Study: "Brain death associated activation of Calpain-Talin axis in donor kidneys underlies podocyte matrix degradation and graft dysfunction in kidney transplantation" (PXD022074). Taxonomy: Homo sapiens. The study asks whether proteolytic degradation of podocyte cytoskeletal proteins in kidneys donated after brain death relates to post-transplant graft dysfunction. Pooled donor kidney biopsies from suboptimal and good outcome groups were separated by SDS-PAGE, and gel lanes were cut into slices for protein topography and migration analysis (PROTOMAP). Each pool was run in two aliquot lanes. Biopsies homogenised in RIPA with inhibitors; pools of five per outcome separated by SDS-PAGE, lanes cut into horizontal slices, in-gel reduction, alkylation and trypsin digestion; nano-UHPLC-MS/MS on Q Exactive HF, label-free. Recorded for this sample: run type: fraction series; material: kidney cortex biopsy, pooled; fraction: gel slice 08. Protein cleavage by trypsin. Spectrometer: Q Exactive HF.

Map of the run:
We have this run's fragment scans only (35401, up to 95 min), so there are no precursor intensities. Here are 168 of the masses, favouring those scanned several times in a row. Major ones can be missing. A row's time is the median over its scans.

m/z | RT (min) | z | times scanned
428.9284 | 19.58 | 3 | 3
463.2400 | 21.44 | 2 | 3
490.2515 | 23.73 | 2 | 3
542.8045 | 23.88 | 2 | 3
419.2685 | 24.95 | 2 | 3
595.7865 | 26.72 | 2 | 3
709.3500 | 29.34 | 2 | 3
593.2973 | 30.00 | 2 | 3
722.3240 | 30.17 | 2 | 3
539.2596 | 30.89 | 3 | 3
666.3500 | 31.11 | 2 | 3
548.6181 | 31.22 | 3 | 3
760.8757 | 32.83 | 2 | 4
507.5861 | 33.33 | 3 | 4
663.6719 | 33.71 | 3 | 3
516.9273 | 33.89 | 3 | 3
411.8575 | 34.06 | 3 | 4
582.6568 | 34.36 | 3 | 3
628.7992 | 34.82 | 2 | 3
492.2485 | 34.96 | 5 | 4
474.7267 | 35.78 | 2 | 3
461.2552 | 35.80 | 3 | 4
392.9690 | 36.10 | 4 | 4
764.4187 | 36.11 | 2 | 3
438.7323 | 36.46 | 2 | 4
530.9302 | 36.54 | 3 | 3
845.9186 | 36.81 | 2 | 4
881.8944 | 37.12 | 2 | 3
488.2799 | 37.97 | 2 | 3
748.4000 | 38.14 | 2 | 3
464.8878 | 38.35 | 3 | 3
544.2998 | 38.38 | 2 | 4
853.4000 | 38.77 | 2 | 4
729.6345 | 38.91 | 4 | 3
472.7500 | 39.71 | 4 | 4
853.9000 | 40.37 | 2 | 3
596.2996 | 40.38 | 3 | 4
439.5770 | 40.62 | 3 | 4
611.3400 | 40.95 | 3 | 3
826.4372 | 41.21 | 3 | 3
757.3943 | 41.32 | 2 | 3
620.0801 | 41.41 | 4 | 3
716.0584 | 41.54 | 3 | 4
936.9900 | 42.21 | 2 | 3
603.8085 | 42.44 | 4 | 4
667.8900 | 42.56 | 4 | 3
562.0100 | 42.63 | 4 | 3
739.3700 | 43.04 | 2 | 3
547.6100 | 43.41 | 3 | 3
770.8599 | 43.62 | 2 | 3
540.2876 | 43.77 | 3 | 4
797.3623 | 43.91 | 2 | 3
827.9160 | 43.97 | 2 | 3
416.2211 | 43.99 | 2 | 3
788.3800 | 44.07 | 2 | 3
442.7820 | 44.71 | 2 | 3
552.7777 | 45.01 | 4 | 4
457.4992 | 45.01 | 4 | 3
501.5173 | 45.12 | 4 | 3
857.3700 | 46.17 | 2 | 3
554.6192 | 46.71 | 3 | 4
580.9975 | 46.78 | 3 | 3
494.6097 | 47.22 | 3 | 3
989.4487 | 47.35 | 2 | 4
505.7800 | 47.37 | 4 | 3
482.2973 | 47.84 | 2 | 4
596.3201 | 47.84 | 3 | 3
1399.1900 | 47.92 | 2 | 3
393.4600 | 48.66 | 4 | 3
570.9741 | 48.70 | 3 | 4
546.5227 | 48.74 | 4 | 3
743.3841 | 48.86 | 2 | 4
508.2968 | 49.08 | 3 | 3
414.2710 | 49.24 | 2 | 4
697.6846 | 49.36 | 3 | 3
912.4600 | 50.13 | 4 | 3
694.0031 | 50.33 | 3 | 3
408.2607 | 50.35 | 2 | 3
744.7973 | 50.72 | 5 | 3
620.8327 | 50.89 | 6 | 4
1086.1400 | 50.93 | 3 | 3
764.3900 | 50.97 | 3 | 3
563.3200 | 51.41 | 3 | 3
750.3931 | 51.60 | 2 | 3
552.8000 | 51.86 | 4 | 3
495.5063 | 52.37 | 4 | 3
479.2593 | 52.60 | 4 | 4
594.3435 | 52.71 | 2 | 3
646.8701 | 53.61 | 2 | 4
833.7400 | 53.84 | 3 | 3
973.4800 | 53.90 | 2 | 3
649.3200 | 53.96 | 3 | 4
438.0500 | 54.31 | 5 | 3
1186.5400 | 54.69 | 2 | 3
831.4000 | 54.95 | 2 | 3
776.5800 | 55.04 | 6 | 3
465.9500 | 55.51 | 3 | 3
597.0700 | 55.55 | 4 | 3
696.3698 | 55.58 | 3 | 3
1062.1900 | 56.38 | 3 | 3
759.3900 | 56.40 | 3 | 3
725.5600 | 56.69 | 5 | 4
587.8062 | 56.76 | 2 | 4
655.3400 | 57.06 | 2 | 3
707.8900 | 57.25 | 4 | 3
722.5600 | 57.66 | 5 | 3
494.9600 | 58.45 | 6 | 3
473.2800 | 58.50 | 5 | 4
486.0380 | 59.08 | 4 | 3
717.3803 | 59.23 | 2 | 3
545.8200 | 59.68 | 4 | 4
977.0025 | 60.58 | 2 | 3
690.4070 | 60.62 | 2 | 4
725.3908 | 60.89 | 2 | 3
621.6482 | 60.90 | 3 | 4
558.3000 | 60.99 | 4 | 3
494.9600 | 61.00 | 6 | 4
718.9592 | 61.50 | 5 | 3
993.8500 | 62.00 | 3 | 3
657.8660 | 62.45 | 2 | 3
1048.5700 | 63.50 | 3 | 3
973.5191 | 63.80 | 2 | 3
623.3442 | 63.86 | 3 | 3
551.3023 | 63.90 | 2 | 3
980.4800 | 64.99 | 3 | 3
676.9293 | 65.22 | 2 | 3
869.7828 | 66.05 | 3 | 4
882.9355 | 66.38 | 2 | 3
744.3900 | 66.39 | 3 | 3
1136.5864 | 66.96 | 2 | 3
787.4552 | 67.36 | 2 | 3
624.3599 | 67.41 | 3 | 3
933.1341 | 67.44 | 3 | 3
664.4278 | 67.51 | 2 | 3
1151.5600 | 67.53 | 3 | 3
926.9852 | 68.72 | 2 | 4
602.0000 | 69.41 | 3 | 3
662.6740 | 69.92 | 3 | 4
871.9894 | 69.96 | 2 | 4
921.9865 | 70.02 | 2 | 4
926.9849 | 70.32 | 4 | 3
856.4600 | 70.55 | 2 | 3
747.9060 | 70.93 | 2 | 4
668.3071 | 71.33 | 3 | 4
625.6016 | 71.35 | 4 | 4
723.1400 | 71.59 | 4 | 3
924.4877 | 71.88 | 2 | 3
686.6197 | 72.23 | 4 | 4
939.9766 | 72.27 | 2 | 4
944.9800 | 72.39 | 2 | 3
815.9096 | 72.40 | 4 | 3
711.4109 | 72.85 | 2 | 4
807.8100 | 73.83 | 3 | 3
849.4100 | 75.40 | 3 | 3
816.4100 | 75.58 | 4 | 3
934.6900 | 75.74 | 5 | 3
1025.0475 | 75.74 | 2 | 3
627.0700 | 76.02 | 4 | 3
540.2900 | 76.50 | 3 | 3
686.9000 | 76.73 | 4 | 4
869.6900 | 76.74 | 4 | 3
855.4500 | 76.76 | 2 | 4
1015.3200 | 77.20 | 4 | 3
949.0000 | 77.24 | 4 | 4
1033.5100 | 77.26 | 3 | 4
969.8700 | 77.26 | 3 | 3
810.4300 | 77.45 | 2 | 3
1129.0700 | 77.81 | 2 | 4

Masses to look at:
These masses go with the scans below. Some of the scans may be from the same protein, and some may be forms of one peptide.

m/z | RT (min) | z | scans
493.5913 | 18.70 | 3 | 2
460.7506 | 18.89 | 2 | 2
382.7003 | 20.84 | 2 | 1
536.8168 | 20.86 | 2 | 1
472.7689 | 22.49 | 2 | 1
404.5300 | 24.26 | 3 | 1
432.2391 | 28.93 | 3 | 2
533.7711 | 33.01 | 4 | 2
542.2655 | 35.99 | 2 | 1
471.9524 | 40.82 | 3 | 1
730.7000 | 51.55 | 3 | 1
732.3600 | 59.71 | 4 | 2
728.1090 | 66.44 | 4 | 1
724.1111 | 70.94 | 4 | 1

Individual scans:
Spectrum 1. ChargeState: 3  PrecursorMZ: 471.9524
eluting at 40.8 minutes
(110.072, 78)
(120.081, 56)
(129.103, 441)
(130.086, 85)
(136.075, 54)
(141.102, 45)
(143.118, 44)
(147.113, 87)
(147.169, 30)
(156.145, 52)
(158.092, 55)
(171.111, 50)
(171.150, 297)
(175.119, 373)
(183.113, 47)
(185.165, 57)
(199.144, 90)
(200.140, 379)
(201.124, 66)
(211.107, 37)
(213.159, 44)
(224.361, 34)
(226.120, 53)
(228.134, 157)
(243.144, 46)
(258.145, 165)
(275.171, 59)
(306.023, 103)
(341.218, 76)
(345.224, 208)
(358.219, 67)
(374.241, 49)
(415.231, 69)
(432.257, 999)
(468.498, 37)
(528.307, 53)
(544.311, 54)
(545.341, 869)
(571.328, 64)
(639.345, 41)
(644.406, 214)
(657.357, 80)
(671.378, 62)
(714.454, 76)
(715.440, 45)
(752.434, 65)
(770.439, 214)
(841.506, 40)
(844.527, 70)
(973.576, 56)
Best hit: VVNKESLVISGLR (firm, 99%)
Ion assignments:
143.118  int. GL-CO
158.092  y1-NH3
171.111  int. GL
171.150  a2
175.119  y1
183.113  int. SL-H2O
185.165  int. LV-CO
199.144  b2
201.124  int. SL
213.159  int. LV
243.144  int. NK
258.145  int. KE
345.224  y3
415.231  y4-NH3
432.257  y4
528.307  y5-NH3
545.341  y5
639.345  b6-H2O
644.406  y6
657.357  b6
752.434  b7-H2O
770.439  b7
844.527  y8
973.576  y9

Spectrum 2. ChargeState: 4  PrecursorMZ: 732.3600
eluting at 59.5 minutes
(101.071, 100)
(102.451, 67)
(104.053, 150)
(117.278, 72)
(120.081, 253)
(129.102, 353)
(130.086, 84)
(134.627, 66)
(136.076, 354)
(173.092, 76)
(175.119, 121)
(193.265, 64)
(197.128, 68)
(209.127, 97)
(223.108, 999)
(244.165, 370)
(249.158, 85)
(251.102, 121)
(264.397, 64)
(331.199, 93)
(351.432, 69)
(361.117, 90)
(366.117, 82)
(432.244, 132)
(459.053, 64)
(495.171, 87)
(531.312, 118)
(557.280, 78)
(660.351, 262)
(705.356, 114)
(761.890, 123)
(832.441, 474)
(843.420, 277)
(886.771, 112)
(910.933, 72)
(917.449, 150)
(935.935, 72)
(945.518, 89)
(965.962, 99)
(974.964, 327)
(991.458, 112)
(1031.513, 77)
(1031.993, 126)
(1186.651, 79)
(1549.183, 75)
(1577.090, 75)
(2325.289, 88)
Best hit: SYEDLKAELGNSRDWSQITAEVTSPK at M+2 (tentative, 45%) / SYEDLKAELGN[Deamidated]SRDWSQITAEVTSPK at M+1 (speculative, 35%) / SYEDLKAELGNSRDWSQ[Deamidated]ITAEVTSPK at M+1 (speculative, 10%)
Ion assignments for the first candidate:
101.071  imm Q
129.102  y1-H2O
130.086  y1-NH3
136.076  imm Y
173.092  int. TA
223.108  a2
244.165  y2
251.102  b2
331.199  y3
432.244  y4
495.171  b4
531.312  y5
660.351  y6
832.441  y8
945.518  y9

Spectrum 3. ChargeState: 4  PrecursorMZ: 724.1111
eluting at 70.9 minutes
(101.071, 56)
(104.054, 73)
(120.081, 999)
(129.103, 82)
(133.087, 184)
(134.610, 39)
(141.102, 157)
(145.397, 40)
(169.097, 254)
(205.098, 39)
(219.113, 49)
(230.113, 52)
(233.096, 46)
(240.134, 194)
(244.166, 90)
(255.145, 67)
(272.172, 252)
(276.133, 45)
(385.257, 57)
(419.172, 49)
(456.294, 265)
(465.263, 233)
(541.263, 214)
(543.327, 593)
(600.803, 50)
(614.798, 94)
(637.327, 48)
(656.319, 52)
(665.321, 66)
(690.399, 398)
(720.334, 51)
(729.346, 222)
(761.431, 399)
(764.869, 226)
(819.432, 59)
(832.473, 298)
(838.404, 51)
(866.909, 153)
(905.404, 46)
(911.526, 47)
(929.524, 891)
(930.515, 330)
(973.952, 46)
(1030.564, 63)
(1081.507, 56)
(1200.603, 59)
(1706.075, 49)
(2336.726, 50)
Best hit: KEEHLSIEDFTQAFGMTPAAFSALPR (firm, 99%)
Ion assignments:
101.071  imm Q
104.054  imm M
120.081  imm F
141.102  int. PA-CO
169.097  int. PA
205.098  int. FG
219.113  int. AF
230.113  int. TQ
233.096  int. MT
240.134  b2-H2O
255.145  y2-NH3
272.172  y2
276.133  int. AFG
385.257  y3
456.294  y4
465.263  y9^2+
541.263  b9^2+
543.327  y5
614.798  b10^2+
637.327  b5
656.319  b11-H2O^2+
665.321  b11^2+
690.399  y6
729.346  b12^2+
761.431  y7
764.869  b13^2+
819.432  b7-H2O
832.473  y8
838.404  b14^2+
866.909  b15^2+
929.524  y9
973.952  b17-H2O^2+
1030.564  y10

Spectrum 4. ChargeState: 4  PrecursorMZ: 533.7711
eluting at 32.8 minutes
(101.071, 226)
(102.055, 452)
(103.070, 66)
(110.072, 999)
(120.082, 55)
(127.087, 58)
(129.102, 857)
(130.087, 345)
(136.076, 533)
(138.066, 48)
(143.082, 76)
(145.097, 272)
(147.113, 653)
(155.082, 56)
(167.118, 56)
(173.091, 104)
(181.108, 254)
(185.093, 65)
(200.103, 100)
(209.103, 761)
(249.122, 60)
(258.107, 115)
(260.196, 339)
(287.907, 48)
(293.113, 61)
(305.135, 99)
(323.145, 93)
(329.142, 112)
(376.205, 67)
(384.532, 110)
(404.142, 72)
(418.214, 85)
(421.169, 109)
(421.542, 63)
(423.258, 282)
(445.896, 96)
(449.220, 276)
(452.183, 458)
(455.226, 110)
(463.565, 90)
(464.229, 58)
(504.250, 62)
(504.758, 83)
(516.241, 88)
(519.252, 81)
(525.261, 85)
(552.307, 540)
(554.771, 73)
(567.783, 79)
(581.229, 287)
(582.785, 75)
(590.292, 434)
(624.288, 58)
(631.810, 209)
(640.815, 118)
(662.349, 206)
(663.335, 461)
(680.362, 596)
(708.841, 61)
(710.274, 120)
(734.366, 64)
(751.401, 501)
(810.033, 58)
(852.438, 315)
Best hit: HANEEEKKAAATTAQEYLK (firm, 99%)
Ion assignments:
101.071  imm Q
102.055  imm E
110.072  imm H
129.102  y1-H2O
130.087  y1-NH3
136.076  imm Y
143.082  int. AA
145.097  int. AT-CO
147.113  y1
155.082  int. AT-H2O
173.091  int. AT
181.108  a2
200.103  int. AQ
209.103  b2
258.107  int. QE
260.196  y2
293.113  int. EY
305.135  b3-H2O
323.145  b3
376.205  y6^2+
418.214  y7-NH3^2+
421.169  int. QEY
423.258  y3
452.183  b4
504.250  y9-NH3^2+
519.252  b9^2+
552.307  y4
554.771  b10^2+
581.229  b5
590.292  b11^2+
631.810  b12-H2O^2+
640.815  b12^2+
662.349  y5-H2O
663.335  y5-NH3
680.362  y5
710.274  b6
734.366  y6-NH3
751.401  y6
852.438  y7

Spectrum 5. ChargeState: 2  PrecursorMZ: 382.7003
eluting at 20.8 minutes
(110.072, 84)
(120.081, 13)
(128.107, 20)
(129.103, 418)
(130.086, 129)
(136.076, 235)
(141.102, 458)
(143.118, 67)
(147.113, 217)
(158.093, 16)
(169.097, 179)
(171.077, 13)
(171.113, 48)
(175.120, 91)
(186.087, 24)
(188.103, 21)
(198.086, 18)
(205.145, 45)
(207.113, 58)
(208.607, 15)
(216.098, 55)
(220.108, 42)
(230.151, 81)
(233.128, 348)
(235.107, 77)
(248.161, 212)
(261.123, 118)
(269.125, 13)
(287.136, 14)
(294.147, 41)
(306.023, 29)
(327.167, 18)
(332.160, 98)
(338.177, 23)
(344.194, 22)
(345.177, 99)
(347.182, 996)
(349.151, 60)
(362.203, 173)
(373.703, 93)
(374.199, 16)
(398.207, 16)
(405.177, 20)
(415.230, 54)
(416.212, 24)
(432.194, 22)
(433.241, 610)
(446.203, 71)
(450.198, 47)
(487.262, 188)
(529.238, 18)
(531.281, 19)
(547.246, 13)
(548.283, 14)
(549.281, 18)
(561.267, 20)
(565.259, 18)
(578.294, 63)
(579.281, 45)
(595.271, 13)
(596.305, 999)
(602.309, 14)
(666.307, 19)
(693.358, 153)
Best hit: APYANTK (firm, 99%)
Ion assignments:
129.103  y1-H2O
130.086  y1-NH3
136.076  imm Y
141.102  a2
147.113  y1
158.093  int. AN-CO
169.097  b2
186.087  int. AN
188.103  int. NT-CO
198.086  int. NT-H2O
207.113  int. YA-CO
216.098  int. NT
230.151  y2-H2O
233.128  int. PY-CO
235.107  int. YA
248.161  y2
261.123  int. PY
269.125  int. ANT-H2O
287.136  int. ANT
332.160  b3
338.177  y6-H2O^2+
344.194  y3-H2O
345.177  y3-NH3
347.182  y6^2+
349.151  int. YAN
362.203  y3
415.230  y4-H2O
416.212  y4-NH3
433.241  y4
446.203  int. PYAN
450.198  int. YANT
578.294  y5-H2O
579.281  y5-NH3
596.305  y5
693.358  y6

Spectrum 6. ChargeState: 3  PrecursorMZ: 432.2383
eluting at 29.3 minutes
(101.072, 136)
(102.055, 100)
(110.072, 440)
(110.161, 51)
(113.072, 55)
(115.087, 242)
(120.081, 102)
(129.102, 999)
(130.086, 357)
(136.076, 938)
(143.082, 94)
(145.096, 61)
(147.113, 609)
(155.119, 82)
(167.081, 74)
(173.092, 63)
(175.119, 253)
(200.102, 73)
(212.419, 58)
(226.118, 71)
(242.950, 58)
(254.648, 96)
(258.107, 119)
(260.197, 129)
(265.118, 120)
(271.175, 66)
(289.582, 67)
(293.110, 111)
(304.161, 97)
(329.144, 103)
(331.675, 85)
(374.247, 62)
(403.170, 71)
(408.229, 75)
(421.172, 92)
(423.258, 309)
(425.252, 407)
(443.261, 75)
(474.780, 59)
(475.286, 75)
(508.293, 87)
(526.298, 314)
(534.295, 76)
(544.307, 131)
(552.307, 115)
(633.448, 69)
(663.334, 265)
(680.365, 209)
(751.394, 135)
Against scan 4, the neutral mass is about 837.36 Da lighter. Shared peaks include that scan's y1, y2, y3, y4, y5 and y6.
Best hit: KAAATTAQEYLK (firm, 99%)
Ion assignments:
101.072  imm Q
102.055  imm E
115.087  int. AA-CO
129.102  y1-H2O
130.086  y1-NH3
136.076  imm Y
143.082  int. AA
145.096  int. AT-CO
147.113  y1
173.092  int. AT
200.102  int. AQ
258.107  int. QE
260.197  y2
271.175  b3
329.144  int. AQE
331.675  y5-H2O^2+
421.172  int. QEY
423.258  y3
425.252  b5-H2O
443.261  b5
526.298  b6-H2O
534.295  y4-H2O
544.307  b6
552.307  y4
663.334  y5-NH3
680.365  y5
751.394  y6

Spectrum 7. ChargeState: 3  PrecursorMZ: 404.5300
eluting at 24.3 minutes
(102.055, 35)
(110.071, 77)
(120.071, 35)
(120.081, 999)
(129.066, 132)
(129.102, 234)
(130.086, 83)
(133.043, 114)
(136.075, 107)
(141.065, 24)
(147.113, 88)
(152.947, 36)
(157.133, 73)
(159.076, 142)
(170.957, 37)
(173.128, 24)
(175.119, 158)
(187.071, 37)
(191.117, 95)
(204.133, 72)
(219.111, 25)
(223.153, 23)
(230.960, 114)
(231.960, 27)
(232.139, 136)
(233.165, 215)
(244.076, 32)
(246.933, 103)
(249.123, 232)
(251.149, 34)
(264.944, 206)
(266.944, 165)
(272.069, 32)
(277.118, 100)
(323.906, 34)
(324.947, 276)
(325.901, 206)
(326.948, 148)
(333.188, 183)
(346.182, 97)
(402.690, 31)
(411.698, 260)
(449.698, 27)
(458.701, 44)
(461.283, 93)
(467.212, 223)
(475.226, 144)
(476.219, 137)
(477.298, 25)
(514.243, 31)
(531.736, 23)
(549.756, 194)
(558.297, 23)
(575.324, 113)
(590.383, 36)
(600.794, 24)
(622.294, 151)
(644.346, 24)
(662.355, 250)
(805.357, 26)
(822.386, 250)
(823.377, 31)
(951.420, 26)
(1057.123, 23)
Best hit: LFEC[Carbamidomethyl]SNKTGR (good, 90%)
Ion assignments:
102.055  imm E
120.081  imm F
133.043  imm C(cam)
141.065  int. TG-H2O
159.076  int. TG
175.119  y1
232.139  y2
233.165  a2
249.123  int. FE-CO
277.118  int. FE
333.188  y3
402.690  y7-H2O^2+
411.698  y7^2+
461.283  y4
467.212  y8-H2O^2+
476.219  y8^2+
549.756  y9^2+
558.297  y5-NH3
575.324  y5
644.346  y6-H2O
662.355  y6
805.357  y7-NH3
822.386  y7
951.420  y8

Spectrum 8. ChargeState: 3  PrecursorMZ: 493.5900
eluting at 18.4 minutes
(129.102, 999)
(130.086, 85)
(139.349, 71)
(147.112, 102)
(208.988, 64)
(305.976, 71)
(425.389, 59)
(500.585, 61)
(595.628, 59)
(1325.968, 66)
Best hit: KKEFDINQQNSK (tentative, 60%)
Ion assignments:
129.102  b2^2+
130.086  y1-NH3
147.112  y1

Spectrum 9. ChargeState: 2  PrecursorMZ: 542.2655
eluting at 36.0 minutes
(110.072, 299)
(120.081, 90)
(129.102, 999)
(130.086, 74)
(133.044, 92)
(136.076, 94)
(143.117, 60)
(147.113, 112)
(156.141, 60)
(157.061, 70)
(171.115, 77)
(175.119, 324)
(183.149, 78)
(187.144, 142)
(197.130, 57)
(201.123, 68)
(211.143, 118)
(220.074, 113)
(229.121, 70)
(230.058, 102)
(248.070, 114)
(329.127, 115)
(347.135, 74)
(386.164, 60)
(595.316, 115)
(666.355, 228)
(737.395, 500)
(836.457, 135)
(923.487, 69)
Best hit: C[Carbamidomethyl]SVAAYVSAR (firm, 99%)
Ion assignments:
133.044  a1
136.076  imm Y
175.119  y1
220.074  a2
230.058  b2-H2O
248.070  b2
329.127  b3-H2O
347.135  b3
595.316  y5
666.355  y6
737.395  y7
836.457  y8
923.487  y9

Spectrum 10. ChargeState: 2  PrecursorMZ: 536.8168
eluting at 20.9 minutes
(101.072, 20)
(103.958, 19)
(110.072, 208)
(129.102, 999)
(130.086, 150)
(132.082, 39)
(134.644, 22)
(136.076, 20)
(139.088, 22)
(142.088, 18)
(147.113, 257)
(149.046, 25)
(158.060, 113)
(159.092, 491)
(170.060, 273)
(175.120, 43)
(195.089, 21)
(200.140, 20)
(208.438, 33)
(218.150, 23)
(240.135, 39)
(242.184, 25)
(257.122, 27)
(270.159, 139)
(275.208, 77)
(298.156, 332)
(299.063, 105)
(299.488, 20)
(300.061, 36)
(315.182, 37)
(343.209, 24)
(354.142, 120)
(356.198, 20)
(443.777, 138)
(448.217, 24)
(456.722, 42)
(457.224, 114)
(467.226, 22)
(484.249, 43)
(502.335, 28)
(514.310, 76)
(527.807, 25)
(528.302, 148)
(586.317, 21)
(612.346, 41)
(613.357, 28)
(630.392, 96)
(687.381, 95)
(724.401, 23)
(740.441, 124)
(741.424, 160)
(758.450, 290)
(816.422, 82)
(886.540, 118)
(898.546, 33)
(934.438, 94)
Best hit: WKQQNLKK (firm, 99%)
Ion assignments:
101.072  imm Q
129.102  y1-H2O
130.086  y1-NH3
147.113  y1
159.092  imm W
242.184  int. LK
275.208  y2
298.156  b2-NH3
315.182  b2
443.777  y7^2+
484.249  int. QQNL
502.335  y4
527.807  precursor-H2O^2+
528.302  precursor-NH3^2+
630.392  y5
741.424  y6-NH3
758.450  y6
886.540  y7

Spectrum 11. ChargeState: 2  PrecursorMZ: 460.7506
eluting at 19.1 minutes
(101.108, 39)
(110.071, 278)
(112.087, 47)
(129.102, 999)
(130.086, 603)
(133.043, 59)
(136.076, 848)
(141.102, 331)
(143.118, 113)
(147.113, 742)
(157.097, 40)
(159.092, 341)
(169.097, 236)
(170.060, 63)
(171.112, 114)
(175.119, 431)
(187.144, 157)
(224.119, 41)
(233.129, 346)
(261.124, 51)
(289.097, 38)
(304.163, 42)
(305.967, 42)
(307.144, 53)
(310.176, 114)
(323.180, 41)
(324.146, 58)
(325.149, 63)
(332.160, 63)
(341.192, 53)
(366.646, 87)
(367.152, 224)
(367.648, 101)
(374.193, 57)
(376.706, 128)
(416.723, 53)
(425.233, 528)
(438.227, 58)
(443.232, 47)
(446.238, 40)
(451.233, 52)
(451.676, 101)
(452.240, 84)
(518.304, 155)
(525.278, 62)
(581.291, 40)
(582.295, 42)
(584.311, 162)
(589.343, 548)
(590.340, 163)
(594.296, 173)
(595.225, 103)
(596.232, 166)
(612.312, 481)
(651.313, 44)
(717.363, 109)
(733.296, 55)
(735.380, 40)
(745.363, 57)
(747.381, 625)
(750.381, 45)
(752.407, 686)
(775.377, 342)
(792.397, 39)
Relative to scan 5, the neutral mass is about 156.10 Da heavier. Recurring here: scan 5's b2 and b3. Shifted by that mass, divided by the ion's charge: that scan's y3 to 518.304 (y4 here), y4 to 589.343 (y5 here), y5 to 752.407 (y6 here), y6^2+ to 425.233 (y7^2+ here).
Best hit: APYANTKR (good, 95%)
Ion assignments:
101.108  imm K
112.087  imm R-NH3
136.076  imm Y
141.102  a2
169.097  b2
175.119  y1
304.163  a3
332.160  b3
376.706  y6^2+
416.723  y7-NH3^2+
425.233  y7^2+
452.240  precursor-NH3^2+
518.304  y4
589.343  y5
735.380  y6-NH3
752.407  y6
Further peaks fit a co-eluting peptide: SPRPSSYK (2+, m/z 461.24): y1 147.113, y2 310.176, b3 341.192, b5 525.278, y5 581.291, b6 612.312, b7 775.377

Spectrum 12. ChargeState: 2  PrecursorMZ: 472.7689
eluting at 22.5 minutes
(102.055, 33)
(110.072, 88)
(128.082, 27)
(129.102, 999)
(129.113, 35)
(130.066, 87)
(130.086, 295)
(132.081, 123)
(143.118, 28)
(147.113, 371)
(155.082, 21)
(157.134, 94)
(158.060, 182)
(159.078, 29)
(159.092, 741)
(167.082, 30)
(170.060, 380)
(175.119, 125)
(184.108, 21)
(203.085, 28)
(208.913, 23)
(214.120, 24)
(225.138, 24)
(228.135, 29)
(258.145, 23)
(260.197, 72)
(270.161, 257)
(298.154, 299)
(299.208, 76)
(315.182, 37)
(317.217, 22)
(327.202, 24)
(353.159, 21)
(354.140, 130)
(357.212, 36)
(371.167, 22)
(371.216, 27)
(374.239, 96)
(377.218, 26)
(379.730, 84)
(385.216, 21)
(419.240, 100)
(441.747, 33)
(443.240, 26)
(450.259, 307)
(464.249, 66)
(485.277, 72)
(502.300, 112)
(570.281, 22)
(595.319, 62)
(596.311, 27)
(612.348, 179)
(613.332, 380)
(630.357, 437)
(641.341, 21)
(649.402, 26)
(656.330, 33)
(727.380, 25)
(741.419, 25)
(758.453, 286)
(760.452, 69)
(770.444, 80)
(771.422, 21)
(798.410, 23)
Compared with scan 10, the neutral mass is about 128.10 Da lighter. The peaks in common include that scan's b2 and y1. Shifted by that mass, divided by the ion's charge: that scan's y4 to 374.239 (y3 here), y5 to 502.300 (y4 here), y6 to 630.357 (y5 here), y7 to 758.453 (y6 here), y7^2+ to 379.730 (y6^2+ here).
Best hit: WKQQNLK (firm, 99%)
Ion assignments:
129.102  y1-H2O
130.086  y1-NH3
147.113  y1
159.092  imm W
228.135  int. NL
260.197  y2
298.154  b2-NH3
315.182  b2
357.212  y3-NH3
371.167  int. QQN
371.216  y6-NH3^2+
374.239  y3
379.730  y6^2+
443.240  b3
485.277  y4-NH3
502.300  y4
613.332  y5-NH3
630.357  y5
741.419  y6-NH3
758.453  y6

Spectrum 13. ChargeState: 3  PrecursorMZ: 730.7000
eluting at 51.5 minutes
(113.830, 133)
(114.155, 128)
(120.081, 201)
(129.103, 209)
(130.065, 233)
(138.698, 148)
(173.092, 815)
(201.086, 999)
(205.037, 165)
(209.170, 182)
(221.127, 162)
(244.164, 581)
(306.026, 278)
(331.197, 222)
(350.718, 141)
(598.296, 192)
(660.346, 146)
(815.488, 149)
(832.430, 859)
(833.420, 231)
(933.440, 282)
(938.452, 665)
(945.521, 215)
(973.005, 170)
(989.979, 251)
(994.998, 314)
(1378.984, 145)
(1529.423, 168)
Best hit: AELGNSRDWSQITAEVTSPK at M+1 (good, 90%)
Ion assignments:
129.103  y1-H2O
173.092  a2
201.086  b2
244.164  y2
331.197  y3
660.346  y6
832.430  y8
938.452  y17^2+
945.521  y9
994.998  y18^2+

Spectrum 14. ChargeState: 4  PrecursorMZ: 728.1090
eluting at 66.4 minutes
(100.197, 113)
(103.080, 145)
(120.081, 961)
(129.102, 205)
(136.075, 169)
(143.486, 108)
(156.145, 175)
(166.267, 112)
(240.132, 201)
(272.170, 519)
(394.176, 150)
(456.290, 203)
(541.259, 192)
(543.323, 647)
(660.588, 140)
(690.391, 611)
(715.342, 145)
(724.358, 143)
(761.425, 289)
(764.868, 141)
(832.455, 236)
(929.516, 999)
Compared with scan 3, this peptide measures about 15.99 Da heavier. Shared peaks include scan 3's b13^2+, y2, y4, y5, y6, y7, y8 and y9.
Best hit: KEEHLSIEDFTQAFGM[Oxidation]TPAAFSALPR (good, 90%)
Ion assignments:
120.081  imm F
240.132  b2-H2O
272.170  y2
456.290  y4
541.259  b9^2+
543.323  y5
690.391  y6
724.358  b6
761.425  y7
764.868  b13^2+
832.455  y8
929.516  y9

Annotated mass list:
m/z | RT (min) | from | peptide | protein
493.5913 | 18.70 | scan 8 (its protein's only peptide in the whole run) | KKEFDINQQNSK (uncertain) | MYH6, if the peptide is right (rests on one peptide)
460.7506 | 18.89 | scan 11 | APYANTKR | VIL1
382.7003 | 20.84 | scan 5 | APYANTK | VIL1
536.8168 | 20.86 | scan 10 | WKQQNLKK | VIL1
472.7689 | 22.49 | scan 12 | WKQQNLK | VIL1
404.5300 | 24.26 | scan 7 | LFEC[Carbamidomethyl]SNKTGR | VIL1
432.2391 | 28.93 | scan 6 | KAAATTAQEYLK | VIL1
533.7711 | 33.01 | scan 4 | HANEEEKKAAATTAQEYLK | VIL1
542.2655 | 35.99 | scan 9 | C[Carbamidomethyl]SVAAYVSAR | INSR
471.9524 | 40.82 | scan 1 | VVNKESLVISGLR | INSR
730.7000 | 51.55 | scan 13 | AELGNSRDWSQITAEVTSPK at M+1 | VIL1
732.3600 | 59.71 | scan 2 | SYEDLKAELGNSRDWSQITAEVTSPK at M+2 (uncertain) | VIL1
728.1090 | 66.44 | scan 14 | KEEHLSIEDFTQAFGM[Oxidation]TPAAFSALPR | VIL1
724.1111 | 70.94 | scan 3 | KEEHLSIEDFTQAFGMTPAAFSALPR | VIL1

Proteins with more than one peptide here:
- Scans 1 and 9: 2 peptides of Insulin receptor (INSR, P06213). These scans cover residues 801-813 and 834-843 of its 1382 residues.
- Scans 2, 3, 4, 5, 6, 7, 10, 11, 12, 13 and 14: 10 peptides of Villin-1 (VIL1, P09327). These scans cover residues 602-609, 621-630, 665-683, 724-749 and 789-822 of its 827 residues.